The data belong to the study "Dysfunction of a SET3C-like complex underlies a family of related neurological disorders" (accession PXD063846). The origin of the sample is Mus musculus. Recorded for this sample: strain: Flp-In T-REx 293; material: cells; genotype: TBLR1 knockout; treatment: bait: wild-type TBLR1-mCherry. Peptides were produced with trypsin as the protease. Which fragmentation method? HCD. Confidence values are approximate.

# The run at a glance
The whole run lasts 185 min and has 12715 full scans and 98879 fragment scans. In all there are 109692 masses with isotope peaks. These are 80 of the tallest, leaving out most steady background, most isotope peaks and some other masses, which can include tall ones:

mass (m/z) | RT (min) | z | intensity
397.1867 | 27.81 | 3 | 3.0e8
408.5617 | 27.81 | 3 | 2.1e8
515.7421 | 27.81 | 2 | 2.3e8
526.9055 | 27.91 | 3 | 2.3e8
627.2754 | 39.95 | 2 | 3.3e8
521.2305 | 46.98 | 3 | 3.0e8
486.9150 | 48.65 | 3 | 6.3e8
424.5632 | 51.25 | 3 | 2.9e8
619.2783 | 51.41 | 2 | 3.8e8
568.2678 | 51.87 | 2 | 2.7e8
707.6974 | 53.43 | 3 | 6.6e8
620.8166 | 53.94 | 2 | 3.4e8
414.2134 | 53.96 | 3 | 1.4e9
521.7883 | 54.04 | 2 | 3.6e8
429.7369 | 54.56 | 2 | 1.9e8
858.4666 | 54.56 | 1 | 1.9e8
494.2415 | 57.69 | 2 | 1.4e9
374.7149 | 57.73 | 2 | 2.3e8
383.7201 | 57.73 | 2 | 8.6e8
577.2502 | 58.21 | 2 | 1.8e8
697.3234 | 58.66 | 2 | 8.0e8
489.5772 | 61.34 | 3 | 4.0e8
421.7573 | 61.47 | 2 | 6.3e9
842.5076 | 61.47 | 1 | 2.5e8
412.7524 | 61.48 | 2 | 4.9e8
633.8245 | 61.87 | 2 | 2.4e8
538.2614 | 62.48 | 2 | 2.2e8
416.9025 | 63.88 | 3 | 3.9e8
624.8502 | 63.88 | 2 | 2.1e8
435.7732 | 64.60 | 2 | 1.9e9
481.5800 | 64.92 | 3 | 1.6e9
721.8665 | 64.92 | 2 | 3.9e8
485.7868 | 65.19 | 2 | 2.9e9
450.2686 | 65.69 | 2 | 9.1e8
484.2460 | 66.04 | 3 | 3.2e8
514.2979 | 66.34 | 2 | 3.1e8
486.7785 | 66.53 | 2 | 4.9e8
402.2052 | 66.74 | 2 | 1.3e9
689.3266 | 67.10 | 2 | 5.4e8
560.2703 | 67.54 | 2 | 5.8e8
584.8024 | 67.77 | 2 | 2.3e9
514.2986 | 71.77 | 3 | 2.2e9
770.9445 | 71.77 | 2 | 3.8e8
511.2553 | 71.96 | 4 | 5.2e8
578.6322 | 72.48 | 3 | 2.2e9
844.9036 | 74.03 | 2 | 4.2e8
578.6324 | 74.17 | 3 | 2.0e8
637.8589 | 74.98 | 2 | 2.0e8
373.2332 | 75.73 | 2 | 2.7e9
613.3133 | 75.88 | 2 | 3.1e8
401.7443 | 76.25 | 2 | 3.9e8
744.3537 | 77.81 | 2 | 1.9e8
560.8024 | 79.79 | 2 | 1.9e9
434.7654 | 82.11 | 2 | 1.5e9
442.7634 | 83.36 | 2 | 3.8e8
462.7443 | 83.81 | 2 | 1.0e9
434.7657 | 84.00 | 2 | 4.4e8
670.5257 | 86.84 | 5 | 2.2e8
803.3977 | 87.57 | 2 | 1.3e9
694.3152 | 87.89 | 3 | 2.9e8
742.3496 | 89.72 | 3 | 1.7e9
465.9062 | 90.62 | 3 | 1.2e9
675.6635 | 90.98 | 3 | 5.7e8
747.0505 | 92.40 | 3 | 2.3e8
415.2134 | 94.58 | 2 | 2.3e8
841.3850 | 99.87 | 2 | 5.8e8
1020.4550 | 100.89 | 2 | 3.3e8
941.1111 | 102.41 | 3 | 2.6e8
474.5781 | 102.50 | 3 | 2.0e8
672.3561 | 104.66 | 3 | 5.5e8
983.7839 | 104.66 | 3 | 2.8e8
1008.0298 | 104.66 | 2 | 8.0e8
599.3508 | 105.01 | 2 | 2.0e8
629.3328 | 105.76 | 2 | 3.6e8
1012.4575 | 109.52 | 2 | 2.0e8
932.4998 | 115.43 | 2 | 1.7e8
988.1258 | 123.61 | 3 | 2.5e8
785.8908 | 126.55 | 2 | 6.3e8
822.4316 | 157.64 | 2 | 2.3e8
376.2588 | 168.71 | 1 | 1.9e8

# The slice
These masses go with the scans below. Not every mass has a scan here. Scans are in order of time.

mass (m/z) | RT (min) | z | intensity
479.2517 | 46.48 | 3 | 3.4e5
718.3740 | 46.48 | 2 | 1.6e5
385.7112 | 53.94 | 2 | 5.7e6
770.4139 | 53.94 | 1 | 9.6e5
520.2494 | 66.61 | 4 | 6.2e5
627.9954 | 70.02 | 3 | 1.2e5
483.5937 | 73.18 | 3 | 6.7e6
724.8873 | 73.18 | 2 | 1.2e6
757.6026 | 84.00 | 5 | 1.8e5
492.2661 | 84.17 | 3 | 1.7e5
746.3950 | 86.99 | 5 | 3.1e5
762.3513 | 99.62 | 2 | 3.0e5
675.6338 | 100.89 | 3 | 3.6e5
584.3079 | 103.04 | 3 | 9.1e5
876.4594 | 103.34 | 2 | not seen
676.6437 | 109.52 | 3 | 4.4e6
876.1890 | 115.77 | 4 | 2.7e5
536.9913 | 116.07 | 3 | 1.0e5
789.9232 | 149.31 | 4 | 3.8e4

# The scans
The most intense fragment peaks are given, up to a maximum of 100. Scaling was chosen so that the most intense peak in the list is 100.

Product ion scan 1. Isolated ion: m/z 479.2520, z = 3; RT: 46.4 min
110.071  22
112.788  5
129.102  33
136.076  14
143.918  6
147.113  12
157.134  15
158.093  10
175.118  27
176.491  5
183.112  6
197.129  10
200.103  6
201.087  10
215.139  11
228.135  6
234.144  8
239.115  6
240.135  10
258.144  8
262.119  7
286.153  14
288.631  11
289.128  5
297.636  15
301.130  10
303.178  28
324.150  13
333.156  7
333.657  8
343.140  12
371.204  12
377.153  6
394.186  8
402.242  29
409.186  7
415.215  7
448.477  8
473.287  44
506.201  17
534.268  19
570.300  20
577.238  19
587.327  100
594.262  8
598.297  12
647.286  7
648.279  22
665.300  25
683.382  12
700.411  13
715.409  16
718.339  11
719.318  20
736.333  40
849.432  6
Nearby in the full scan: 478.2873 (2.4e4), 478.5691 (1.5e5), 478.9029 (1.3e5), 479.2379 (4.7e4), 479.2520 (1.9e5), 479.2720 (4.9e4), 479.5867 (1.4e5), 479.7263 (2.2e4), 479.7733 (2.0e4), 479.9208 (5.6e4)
Peptide call: QQHEAAALNAVQR
Confidence in the match: 99%
Matched peaks:
175.118 y1+ +R
303.178 y2+ +Q
402.242 y3+ +V
473.287 y4+ +A
587.327 y5+ +N
700.411 y6+ +L
394.186 b3+ +QQH
262.119 b4++ +E
594.262 b5+ +A
297.636 b5++
665.300 b6+ +A
333.156 b6++
736.333 b7+ +A
849.432 b8+ +L
158.093 y1-NH3+
286.153 y2-NH3+
570.300 y5-NH3+
683.382 y6-NH3+
239.115 b2-H2O+
377.153 b3-NH3+
506.201 b4-NH3+
577.238 b5-NH3+
288.631 b5-H2O++
647.286 b6-H2O+
648.279 b6-NH3+
324.150 b6-H2O++
718.339 b7-H2O+
719.318 b7-NH3+
201.087 internal EA
228.135 internal LN
409.186 internal HEAA
110.071 imm(H)

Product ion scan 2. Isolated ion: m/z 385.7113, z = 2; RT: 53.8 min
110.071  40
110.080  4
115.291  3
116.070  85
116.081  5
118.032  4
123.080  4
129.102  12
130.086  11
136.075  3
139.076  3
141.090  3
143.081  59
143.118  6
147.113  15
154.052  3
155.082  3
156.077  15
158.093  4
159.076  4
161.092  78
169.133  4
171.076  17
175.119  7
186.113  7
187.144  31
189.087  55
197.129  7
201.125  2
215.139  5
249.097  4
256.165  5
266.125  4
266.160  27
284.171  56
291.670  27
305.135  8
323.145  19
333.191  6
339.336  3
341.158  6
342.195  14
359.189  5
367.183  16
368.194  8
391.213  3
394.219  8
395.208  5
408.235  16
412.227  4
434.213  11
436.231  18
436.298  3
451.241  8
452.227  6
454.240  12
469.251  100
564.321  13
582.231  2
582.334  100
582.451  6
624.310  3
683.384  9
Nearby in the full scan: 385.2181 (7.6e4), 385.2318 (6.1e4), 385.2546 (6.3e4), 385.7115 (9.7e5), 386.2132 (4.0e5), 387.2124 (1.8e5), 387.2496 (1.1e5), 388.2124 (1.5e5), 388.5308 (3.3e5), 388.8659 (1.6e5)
Peptide call: STLGQHK
Confidence in the match: 99%
Matched peaks:
147.113 y1+ +K
284.171 y2+ +H
412.227 y3+ +Q
469.251 y4+ +G
582.334 y5+ +L
291.670 y5++
683.384 y6+ +T
342.195 y6++
189.087 b2+ +ST
359.189 b4+ +LG
624.310 b6+ +QH
129.102 y1-H2O+
130.086 y1-NH3+
266.160 y2-H2O+
394.219 y3-H2O+
451.241 y4-H2O+
452.227 y4-NH3+
333.191 y6-H2O++
171.076 b2-H2O+
161.092 a2+
187.144 internal TL-CO
197.129 internal TL-H2O
215.139 internal TL
266.125 internal QH
323.145 internal GQH
436.231 internal LGQH
110.071 imm(H)

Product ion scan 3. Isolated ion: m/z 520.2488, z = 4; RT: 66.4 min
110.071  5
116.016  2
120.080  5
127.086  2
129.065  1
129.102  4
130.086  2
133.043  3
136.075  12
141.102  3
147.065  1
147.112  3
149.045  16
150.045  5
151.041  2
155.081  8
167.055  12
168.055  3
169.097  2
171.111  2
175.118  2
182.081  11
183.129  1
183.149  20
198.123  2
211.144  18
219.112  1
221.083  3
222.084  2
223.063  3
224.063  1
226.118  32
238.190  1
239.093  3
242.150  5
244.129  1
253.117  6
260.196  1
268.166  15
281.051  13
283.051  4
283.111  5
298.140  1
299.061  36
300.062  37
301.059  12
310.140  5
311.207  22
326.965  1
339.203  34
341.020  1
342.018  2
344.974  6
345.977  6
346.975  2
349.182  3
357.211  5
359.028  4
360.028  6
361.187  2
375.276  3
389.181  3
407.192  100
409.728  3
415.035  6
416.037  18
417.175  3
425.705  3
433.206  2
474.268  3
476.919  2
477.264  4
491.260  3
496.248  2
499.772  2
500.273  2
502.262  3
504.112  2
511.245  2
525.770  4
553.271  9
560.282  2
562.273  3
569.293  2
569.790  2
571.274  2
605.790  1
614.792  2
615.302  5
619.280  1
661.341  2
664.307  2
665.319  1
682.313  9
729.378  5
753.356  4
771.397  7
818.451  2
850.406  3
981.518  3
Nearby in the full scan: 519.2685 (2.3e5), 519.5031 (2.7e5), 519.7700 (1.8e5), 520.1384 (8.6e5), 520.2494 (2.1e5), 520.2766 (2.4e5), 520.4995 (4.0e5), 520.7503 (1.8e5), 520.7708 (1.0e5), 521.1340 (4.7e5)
Peptide call: KPLHLDGGYC[Carbamidomethyl]SPAEGFSSR
Confidence in the match: 90%
Matched peaks:
175.118 y1+ +R
349.182 y3+ +SS
496.248 y4+ +F
553.271 y5+ +G
682.313 y6+ +E
753.356 y7+ +A
850.406 y8+ +P
425.705 y8++
818.451 b8+
409.728 b8++
981.518 b9+ +Y
491.260 b9++
571.274 b10++ +C[Carbamidomethyl]
614.792 b11++ +S
664.307 y6-H2O+
562.273 b10-H2O++
605.790 b11-H2O++
110.071 imm(H)
120.080 imm(F)
133.043 imm(C(cam))
136.075 imm(Y)

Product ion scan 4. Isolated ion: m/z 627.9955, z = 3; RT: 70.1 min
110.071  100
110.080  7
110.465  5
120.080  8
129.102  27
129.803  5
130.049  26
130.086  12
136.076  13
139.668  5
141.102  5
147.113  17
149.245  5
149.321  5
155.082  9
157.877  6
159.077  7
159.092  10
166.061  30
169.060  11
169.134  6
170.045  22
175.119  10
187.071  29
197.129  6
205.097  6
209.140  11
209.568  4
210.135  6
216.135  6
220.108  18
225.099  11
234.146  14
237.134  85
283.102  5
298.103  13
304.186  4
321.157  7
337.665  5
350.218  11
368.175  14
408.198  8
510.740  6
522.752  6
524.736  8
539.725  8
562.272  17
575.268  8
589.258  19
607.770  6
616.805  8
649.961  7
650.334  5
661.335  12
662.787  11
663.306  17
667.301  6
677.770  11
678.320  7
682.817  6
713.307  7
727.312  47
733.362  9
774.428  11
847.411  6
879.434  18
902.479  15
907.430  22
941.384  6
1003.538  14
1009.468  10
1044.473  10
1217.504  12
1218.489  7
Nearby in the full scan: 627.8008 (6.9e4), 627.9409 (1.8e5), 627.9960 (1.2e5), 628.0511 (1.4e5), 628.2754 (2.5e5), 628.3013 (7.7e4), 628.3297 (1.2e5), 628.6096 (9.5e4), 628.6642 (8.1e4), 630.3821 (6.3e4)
Peptide call: VHIWNTQTGALVHSYR
Confidence in the match: 99%
Matched peaks:
175.119 y1+ +R
562.272 y4+ +HSY
661.335 y5+ +V
774.428 y6+ +L
902.479 y8+ +GA
1003.538 y9+ +T
237.134 b2+ +VH
350.218 b3+ +I
650.334 b5+ +WN
879.434 b7+ +TQ
321.157 y2-NH3+
510.740 b9-NH3++
209.140 a2+
110.071 imm(H)
136.076 imm(Y)
159.092 imm(W)

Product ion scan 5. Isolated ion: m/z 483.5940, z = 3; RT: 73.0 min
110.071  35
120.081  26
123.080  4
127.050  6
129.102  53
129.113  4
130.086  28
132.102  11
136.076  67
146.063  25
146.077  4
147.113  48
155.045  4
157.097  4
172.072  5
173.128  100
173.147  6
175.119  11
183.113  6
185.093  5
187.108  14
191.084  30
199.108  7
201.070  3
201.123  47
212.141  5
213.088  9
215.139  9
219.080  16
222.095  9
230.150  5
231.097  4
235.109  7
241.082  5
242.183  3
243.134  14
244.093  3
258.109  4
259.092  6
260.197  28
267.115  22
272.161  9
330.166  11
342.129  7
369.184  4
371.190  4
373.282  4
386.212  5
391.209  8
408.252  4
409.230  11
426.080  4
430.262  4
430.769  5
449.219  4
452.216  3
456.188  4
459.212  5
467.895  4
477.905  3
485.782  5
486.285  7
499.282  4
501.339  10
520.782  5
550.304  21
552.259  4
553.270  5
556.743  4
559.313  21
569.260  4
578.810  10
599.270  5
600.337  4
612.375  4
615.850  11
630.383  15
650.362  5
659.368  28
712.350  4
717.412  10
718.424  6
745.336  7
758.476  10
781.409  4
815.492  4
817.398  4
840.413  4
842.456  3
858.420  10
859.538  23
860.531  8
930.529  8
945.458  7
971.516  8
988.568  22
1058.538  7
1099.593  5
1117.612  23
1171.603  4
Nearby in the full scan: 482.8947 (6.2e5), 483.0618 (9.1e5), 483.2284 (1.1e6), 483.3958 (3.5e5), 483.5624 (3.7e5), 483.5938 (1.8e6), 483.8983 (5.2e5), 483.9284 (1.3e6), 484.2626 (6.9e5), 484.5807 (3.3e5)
Peptide call: MSLEETKEQILK
Confidence in the match: 99%
Matched peaks:
147.113 y1+ +K
260.197 y2+ +L
373.282 y3+ +I
501.339 y4+ +Q
630.383 y5+ +E
758.476 y6+ +K
430.262 y7++ +T
988.568 y8+ +E
1117.612 y9+ +E
559.313 y9++
615.850 y10++ +L
659.368 y11++ +S
219.080 b2+ +MS
129.102 y1-H2O+
130.086 y1-NH3+
612.375 y5-H2O+
485.782 y8-H2O++
1099.593 y9-H2O+
550.304 y9-H2O++
650.362 y11-H2O++
201.070 b2-H2O+
191.084 a2+
330.166 internal SLE
371.190 internal EQI
459.212 internal SLEE

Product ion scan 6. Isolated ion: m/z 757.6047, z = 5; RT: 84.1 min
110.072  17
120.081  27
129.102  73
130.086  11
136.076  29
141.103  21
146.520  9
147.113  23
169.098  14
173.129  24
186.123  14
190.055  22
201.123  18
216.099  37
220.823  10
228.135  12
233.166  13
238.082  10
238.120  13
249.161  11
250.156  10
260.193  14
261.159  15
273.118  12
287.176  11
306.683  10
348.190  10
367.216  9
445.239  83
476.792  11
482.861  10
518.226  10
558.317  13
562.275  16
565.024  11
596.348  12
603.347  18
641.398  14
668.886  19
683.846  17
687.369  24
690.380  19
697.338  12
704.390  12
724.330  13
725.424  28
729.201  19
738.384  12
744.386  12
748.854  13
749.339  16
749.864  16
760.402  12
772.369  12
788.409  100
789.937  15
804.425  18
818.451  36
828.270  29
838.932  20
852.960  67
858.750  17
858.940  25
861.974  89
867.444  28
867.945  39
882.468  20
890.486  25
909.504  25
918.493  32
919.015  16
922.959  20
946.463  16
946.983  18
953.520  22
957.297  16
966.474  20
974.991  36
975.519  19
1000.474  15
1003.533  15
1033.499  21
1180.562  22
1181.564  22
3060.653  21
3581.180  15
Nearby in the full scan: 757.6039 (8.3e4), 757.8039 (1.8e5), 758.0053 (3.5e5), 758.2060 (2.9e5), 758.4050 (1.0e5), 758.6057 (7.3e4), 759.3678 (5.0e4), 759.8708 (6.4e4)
Peptide call: KTPEVVQSTRPIIEGSISQGTPIK[Carbamidomethyl]FDNNSGQSAIK
Confidence in the match: 40%
Matched peaks:
147.113 y1+ +K
260.193 y2+ +I
603.347 y6+
690.380 y7+ +S
804.425 y8+ +N
1033.499 y10+ +DN
1180.562 y11+ +F
788.409 y14++ +PIK[Carbamidomethyl]
838.932 y15++ +T
867.444 y16++ +G
974.991 y18++ +SQ
668.886 b12++
725.424 b13++ +I
789.937 b14++ +E
818.451 b15++ +G
861.974 b16++ +S
129.102 y1-H2O+
130.086 y1-NH3+
201.123 y4-NH3++
858.940 y16-NH3++
922.959 y17-NH3++
966.474 y18-NH3++
852.960 b16-H2O++
909.504 b17-H2O++
953.520 b18-NH3++
273.118 internal SQG
120.081 imm(F)
867.945 y16++ iso1
1181.564 y11+ iso1

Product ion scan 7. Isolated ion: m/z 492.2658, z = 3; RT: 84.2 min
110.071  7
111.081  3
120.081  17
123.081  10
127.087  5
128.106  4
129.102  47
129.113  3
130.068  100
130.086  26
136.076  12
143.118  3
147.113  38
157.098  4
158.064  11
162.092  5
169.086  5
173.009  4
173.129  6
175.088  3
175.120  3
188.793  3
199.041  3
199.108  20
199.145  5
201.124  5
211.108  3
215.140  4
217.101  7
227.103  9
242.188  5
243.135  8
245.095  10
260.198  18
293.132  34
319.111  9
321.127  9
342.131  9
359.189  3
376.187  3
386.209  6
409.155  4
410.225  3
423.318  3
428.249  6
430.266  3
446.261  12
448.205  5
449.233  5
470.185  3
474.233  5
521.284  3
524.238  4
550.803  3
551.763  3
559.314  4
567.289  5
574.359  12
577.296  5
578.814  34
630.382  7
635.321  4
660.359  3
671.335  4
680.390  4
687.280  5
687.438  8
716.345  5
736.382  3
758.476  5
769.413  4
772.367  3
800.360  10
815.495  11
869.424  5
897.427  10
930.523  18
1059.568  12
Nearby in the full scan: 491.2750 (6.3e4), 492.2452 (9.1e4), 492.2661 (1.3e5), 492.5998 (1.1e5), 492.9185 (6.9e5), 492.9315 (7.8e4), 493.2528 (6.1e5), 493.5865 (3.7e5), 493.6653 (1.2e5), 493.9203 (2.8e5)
Relative to scan 5, this peptide measures about 26.02 Da heavier. Shared peaks include scan 5's y1+, y2+, y5+, y6+, y7++ and y9++. Moved by the same mass: that scan's b2+ to 245.095.
Peptide call: [Delta:H(2)C(2)]-MSLEETKEQILK
Confidence in the match: 90%
Matched peaks:
147.113 y1+ +K
260.198 y2+ +L
630.382 y5+ +EQI
758.476 y6+ +K
430.266 y7++ +T
559.314 y9++ +EE
158.064 b1+ +[Delta:H(2)C(2)]-M
245.095 b2+ +S
551.763 b9++
129.102 y1-H2O+
130.086 y1-NH3+
242.188 y2-H2O+
550.803 y9-NH3++
130.068 a1+
217.101 a2+

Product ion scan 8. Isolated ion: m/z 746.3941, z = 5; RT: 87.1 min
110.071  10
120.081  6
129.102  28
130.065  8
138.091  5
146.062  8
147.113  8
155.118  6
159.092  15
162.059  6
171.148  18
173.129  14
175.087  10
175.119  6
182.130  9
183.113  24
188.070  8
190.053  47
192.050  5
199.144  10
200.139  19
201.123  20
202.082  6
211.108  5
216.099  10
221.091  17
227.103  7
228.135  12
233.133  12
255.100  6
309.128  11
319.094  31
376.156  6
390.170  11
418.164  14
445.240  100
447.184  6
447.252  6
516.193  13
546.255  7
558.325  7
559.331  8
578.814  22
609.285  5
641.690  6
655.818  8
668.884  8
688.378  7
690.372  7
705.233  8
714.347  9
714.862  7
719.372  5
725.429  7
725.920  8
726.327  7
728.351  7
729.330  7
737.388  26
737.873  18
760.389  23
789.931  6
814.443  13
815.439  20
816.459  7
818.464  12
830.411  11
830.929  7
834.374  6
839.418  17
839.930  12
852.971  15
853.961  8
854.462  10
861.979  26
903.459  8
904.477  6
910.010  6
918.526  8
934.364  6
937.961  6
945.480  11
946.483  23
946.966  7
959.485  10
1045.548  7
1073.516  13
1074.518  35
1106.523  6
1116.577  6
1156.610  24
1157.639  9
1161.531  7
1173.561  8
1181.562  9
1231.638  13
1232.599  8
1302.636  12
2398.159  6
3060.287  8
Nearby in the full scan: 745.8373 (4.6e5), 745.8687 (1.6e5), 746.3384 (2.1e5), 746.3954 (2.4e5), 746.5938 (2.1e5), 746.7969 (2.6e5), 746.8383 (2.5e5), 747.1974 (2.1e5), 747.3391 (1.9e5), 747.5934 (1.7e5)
Peptide call: KTPEVVQSTRPIIEGSISQGTPIKFDNN[Deamidated]SGQSAIK
Confidence in the match: 45%
Other possibilities: KTPEVVQSTRPIIEGSISQGTPIKFDN[Deamidated]NSGQSAIK (35%)
Matched peaks under the best match:
147.113 y1+ +K
690.372 y7+
1181.562 y11+
760.389 y14++ +PIK
839.418 y16++ +GT
903.459 y17++ +Q
946.966 y18++ +S
668.884 b12++
725.429 b13++ +I
789.931 b14++ +E
818.464 b15++ +G
861.979 b16++ +S
918.526 b17++ +I
641.690 b18+++ +S
129.102 y1-H2O+
201.123 y4-NH3++
830.411 y16-H2O++
937.961 y18-H2O++
852.971 b16-H2O++
910.010 b17-NH3++
1045.548 b20-H2O++
120.081 imm(F)

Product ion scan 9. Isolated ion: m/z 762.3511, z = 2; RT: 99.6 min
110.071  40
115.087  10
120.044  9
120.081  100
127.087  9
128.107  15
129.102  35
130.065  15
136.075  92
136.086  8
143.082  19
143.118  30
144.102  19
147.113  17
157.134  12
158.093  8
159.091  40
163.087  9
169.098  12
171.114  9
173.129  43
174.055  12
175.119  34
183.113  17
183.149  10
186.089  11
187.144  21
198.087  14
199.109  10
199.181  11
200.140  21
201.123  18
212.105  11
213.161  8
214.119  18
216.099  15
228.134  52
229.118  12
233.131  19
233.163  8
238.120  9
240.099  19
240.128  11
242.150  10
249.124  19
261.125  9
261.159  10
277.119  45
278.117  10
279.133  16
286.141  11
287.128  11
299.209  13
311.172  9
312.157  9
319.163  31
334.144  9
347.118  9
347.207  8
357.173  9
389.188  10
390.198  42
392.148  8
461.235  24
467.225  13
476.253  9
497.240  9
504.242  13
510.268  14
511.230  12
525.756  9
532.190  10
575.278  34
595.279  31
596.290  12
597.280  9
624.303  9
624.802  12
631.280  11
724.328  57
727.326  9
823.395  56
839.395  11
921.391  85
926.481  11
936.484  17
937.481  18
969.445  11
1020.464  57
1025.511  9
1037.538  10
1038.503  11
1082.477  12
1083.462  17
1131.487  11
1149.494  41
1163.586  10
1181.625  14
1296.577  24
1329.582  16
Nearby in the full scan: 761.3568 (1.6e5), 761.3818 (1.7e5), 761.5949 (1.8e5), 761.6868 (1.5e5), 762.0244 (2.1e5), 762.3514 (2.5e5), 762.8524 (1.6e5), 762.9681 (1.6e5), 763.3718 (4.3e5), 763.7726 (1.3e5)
Peptide call: GGIFEVC[Carbamidomethyl]WNAAGDK
Confidence in the match: 99%
Matched peaks:
147.113 y1+ +K
319.163 y3+ +GD
390.198 y4+ +A
461.235 y5+ +A
575.278 y6+ +N
921.391 y8+ +C[Carbamidomethyl]W
1020.464 y9+ +V
1149.494 y10+ +E
1296.577 y11+ +F
228.134 b3+ +GGI
504.242 b5+ +FE
129.102 y1-H2O+
1131.487 y10-H2O+
200.140 a3+
476.253 a5+
120.081 imm(F)
159.091 imm(W)

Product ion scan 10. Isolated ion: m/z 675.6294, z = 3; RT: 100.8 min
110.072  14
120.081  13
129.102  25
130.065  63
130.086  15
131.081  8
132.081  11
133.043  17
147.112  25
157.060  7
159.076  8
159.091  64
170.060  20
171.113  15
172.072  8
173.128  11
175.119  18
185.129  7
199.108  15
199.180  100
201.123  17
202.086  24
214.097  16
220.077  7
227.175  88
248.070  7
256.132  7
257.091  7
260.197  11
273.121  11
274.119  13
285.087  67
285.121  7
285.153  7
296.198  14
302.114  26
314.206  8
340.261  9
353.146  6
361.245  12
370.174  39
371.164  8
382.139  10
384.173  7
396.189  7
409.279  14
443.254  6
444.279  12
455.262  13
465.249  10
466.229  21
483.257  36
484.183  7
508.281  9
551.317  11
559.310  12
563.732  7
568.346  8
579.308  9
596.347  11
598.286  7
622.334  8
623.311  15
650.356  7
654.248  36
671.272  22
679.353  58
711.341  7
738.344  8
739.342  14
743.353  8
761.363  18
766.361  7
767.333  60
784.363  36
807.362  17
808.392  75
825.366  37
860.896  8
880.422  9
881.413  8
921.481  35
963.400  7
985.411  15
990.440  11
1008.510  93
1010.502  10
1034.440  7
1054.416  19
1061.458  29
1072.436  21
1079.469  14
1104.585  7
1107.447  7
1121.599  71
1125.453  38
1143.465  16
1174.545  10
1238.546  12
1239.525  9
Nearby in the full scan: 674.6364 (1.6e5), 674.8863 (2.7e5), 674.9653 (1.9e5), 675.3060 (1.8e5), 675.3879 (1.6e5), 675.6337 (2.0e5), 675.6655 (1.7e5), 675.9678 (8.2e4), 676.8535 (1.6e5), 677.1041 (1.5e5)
Peptide call: no reliable match

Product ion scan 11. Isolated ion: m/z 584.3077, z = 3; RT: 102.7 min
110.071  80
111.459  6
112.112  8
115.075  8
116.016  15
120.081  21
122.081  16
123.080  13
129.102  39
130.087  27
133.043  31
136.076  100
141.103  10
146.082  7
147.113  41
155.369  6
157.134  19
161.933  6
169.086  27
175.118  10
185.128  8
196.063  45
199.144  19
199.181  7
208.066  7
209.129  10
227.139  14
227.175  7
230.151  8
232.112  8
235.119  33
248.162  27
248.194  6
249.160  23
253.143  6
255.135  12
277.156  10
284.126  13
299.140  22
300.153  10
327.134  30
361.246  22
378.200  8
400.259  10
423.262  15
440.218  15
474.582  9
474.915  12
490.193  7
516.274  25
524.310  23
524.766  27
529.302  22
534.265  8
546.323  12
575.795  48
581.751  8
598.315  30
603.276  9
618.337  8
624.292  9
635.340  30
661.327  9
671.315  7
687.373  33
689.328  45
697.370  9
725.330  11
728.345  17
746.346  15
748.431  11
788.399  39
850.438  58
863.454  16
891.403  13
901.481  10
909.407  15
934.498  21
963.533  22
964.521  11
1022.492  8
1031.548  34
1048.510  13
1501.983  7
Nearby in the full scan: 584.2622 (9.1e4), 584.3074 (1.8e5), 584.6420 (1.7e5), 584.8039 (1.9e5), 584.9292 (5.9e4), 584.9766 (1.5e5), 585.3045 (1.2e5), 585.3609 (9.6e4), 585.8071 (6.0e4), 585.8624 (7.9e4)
Peptide call: KTVAEC[Carbamidomethyl]VLYYYLTK
Confidence in the match: 99%
Matched peaks:
147.113 y1+ +K
248.162 y2+ +T
361.246 y3+ +L
524.310 y4+ +Y
687.373 y5+ +Y
850.438 y6+ +Y
230.151 b2+ +KT
400.259 b4+ +VA
529.302 b5+ +E
689.328 b6+ +C[Carbamidomethyl]
788.399 b7+ +V
901.481 b8+ +L
129.102 y1-H2O+
130.087 y1-NH3+
671.315 b6-H2O+
440.218 internal LYY
133.043 imm(C(cam))
136.076 imm(Y)

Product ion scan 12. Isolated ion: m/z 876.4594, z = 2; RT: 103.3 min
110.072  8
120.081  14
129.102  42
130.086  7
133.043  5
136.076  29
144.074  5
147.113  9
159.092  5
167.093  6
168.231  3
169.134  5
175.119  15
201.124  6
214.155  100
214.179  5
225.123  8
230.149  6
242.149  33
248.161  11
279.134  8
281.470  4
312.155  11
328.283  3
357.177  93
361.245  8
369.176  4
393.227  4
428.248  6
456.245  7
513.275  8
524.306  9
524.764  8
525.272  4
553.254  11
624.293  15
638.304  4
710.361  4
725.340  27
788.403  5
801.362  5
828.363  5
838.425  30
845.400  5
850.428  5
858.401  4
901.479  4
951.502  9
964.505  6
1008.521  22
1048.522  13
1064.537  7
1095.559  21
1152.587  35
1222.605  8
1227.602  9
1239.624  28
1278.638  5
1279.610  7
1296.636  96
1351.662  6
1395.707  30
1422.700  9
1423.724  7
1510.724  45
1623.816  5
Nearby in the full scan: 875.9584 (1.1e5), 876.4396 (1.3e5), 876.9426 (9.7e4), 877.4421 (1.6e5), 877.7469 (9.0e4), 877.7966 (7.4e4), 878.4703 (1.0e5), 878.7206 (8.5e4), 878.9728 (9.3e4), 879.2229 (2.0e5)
Peptide call: KTVAEC[Carbamidomethyl]VLYYYLTK at M+1
Confidence in the match: 90%
Matched peaks:
147.113 y1+ +K
248.161 y2+ +T
361.245 y3+ +L
524.306 y4+ +Y
850.428 y6+ +YY
1222.605 y9+ +C[Carbamidomethyl]VL
1351.662 y10+ +E
1422.700 y11+ +A
230.149 b2+ +KT
788.403 b7+
901.479 b8+ +L
1064.537 b9+ +Y
1227.602 b10+ +Y
129.102 y1-H2O+
130.086 y1-NH3+
133.043 imm(C(cam))
136.076 imm(Y)

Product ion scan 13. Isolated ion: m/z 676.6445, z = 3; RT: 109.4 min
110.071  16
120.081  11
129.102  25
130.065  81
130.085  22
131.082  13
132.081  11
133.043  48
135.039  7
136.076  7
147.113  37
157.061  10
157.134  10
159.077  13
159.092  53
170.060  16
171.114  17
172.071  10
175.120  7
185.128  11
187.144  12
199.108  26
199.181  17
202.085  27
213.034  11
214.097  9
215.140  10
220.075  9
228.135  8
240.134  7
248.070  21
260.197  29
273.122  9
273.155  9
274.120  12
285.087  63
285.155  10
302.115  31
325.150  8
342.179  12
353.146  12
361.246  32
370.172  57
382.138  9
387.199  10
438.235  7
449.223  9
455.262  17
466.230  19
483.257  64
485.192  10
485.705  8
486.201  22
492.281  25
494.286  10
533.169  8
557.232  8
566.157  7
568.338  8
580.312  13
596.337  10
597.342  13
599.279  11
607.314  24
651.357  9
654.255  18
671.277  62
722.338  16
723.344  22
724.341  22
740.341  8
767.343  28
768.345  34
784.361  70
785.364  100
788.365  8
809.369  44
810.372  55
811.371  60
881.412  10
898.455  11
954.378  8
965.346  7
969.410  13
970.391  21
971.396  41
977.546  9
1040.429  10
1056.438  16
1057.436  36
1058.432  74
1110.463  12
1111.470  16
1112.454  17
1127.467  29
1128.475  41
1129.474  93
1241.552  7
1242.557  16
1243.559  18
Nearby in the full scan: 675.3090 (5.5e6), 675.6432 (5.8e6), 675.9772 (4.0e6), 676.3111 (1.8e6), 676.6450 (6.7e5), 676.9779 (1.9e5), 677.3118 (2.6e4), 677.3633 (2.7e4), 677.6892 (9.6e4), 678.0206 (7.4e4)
Peptide call: WDPSGMLLASC[Carbamidomethyl]SDDMTLK at M+1
Confidence in the match: 90%
Matched peaks:
147.113 y1+ +K
260.197 y2+ +L
361.246 y3+ +T
492.281 y4+ +M
607.314 y5+ +D
722.338 y6+ +D
809.369 y7+ +S
969.410 y8+ +C[Carbamidomethyl]
1056.438 y9+ +S
1127.467 y10+ +A
302.115 b2+ +WD
486.201 b4+ +PS
129.102 y1-H2O+
130.085 y1-NH3+
1110.463 y10-NH3+
274.120 a2+
133.043 imm(C(cam))
159.092 imm(W)
723.344 y6+ iso1
810.372 y7+ iso1
1057.436 y9+ iso1
1111.470 y10-NH3+ iso1
1128.475 y10+ iso1

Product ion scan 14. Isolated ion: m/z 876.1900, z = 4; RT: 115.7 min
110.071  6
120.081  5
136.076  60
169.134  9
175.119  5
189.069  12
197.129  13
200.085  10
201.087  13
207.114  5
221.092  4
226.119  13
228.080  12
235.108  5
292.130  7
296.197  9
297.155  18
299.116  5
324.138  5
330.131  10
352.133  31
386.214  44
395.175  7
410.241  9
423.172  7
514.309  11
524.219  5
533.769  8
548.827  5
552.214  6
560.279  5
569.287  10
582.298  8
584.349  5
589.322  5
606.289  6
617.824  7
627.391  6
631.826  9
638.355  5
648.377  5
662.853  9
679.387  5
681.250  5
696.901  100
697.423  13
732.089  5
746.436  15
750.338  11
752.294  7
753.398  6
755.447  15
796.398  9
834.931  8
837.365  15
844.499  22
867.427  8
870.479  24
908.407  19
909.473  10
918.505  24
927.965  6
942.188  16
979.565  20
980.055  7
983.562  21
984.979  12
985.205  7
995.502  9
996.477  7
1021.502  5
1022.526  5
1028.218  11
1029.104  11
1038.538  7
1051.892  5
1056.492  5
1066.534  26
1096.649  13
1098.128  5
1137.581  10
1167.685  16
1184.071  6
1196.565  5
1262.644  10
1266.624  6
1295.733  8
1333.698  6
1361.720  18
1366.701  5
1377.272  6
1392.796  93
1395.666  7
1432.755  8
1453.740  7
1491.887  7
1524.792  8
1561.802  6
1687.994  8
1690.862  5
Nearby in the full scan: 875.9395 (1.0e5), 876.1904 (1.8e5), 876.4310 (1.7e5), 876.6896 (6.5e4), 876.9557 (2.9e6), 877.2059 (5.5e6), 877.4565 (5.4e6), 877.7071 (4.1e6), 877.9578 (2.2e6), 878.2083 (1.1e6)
Peptide call: AVVLRGHESEVFIC[Carbamidomethyl]AWNPVSDLLASGSGDSTAR at M+1
Confidence in the match: 90%
Matched peaks:
175.119 y1+ +R
606.289 y6+
750.338 y8+ +GS
837.365 y9+ +S
908.407 y10+ +A
1021.502 y11+ +L
589.322 b11++
662.853 b12++ +F
834.931 b15++ +IC[Carbamidomethyl]A
927.965 b16++ +W
984.979 b17++ +N
1184.071 b21++
110.071 imm(H)
120.081 imm(F)

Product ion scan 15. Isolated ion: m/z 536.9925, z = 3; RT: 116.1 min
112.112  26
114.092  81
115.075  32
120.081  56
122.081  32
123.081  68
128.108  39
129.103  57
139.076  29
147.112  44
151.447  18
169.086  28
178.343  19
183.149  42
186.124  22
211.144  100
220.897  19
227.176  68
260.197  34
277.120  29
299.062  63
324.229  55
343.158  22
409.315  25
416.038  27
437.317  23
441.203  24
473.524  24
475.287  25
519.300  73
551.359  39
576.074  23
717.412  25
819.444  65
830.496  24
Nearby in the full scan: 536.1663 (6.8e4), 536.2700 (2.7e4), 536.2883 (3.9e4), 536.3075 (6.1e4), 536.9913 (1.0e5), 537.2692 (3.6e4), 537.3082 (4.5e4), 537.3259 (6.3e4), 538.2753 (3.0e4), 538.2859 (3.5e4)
Peptide call: [Delta:H(2)C(2)]-IALLNVELELKAEK
Confidence in the match: 90%
Matched peaks:
147.112 y1+ +K
475.287 y4+ +KAE
717.412 y6+ +EL
830.496 y7+ +L
211.144 b2+ +[Delta:H(2)C(2)]-IA
324.229 b3+ +L
437.317 b4+ +L
551.359 b5+ +N
129.103 y1-H2O+
112.112 a1+
183.149 a2+
409.315 a4+
343.158 internal NVE

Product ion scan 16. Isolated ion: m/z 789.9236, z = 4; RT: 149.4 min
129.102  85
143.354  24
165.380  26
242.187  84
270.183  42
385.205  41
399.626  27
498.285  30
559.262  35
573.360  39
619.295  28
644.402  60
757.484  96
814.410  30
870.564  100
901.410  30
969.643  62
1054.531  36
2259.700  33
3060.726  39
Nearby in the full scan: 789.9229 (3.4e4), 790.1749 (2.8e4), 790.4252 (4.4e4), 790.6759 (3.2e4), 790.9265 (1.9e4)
Peptide call: [Carbamidomethyl]-VLC[Carbamidomethyl]ELADLQDKEVGDGTTSVVIIAAELLK
Confidence in the match: 25%
Matched peaks:
573.360 y5+
644.402 y6+ +A
757.484 y7+ +I
870.564 y8+ +I
969.643 y9+ +V
270.183 b2+ +[Carbamidomethyl]-VL
559.262 b4+ +C[Carbamidomethyl]E
814.410 b14++
129.102 a1+
242.187 a2+

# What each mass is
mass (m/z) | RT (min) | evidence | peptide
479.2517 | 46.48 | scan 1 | QQHEAAALNAVQR
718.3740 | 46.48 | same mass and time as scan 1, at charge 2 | QQHEAAALNAVQR
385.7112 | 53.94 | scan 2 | STLGQHK
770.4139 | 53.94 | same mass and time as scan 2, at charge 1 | STLGQHK
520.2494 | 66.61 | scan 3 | KPLHLDGGYC[Carbamidomethyl]SPAEGFSSR
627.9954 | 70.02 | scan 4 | VHIWNTQTGALVHSYR
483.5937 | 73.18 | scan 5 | MSLEETKEQILK
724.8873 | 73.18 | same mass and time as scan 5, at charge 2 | MSLEETKEQILK
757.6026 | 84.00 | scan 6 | KTPEVVQSTRPIIEGSISQGTPIK[Carbamidomethyl]FDNNSGQSAIK (only a guess)
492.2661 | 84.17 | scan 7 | [Delta:H(2)C(2)]-MSLEETKEQILK
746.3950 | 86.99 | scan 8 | KTPEVVQSTRPIIEGSISQGTPIKFDNN[Deamidated]SGQSAIK (site uncertain)
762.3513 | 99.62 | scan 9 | GGIFEVC[Carbamidomethyl]WNAAGDK
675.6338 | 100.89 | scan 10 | unassigned
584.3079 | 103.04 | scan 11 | KTVAEC[Carbamidomethyl]VLYYYLTK
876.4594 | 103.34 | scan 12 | KTVAEC[Carbamidomethyl]VLYYYLTK at M+1
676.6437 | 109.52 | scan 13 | WDPSGMLLASC[Carbamidomethyl]SDDMTLK at M+1
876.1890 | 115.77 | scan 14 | AVVLRGHESEVFIC[Carbamidomethyl]AWNPVSDLLASGSGDSTAR at M+1
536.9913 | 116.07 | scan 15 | [Delta:H(2)C(2)]-IALLNVELELKAEK
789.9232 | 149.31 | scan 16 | [Carbamidomethyl]-VLC[Carbamidomethyl]ELADLQDKEVGDGTTSVVIIAAELLK (only a guess)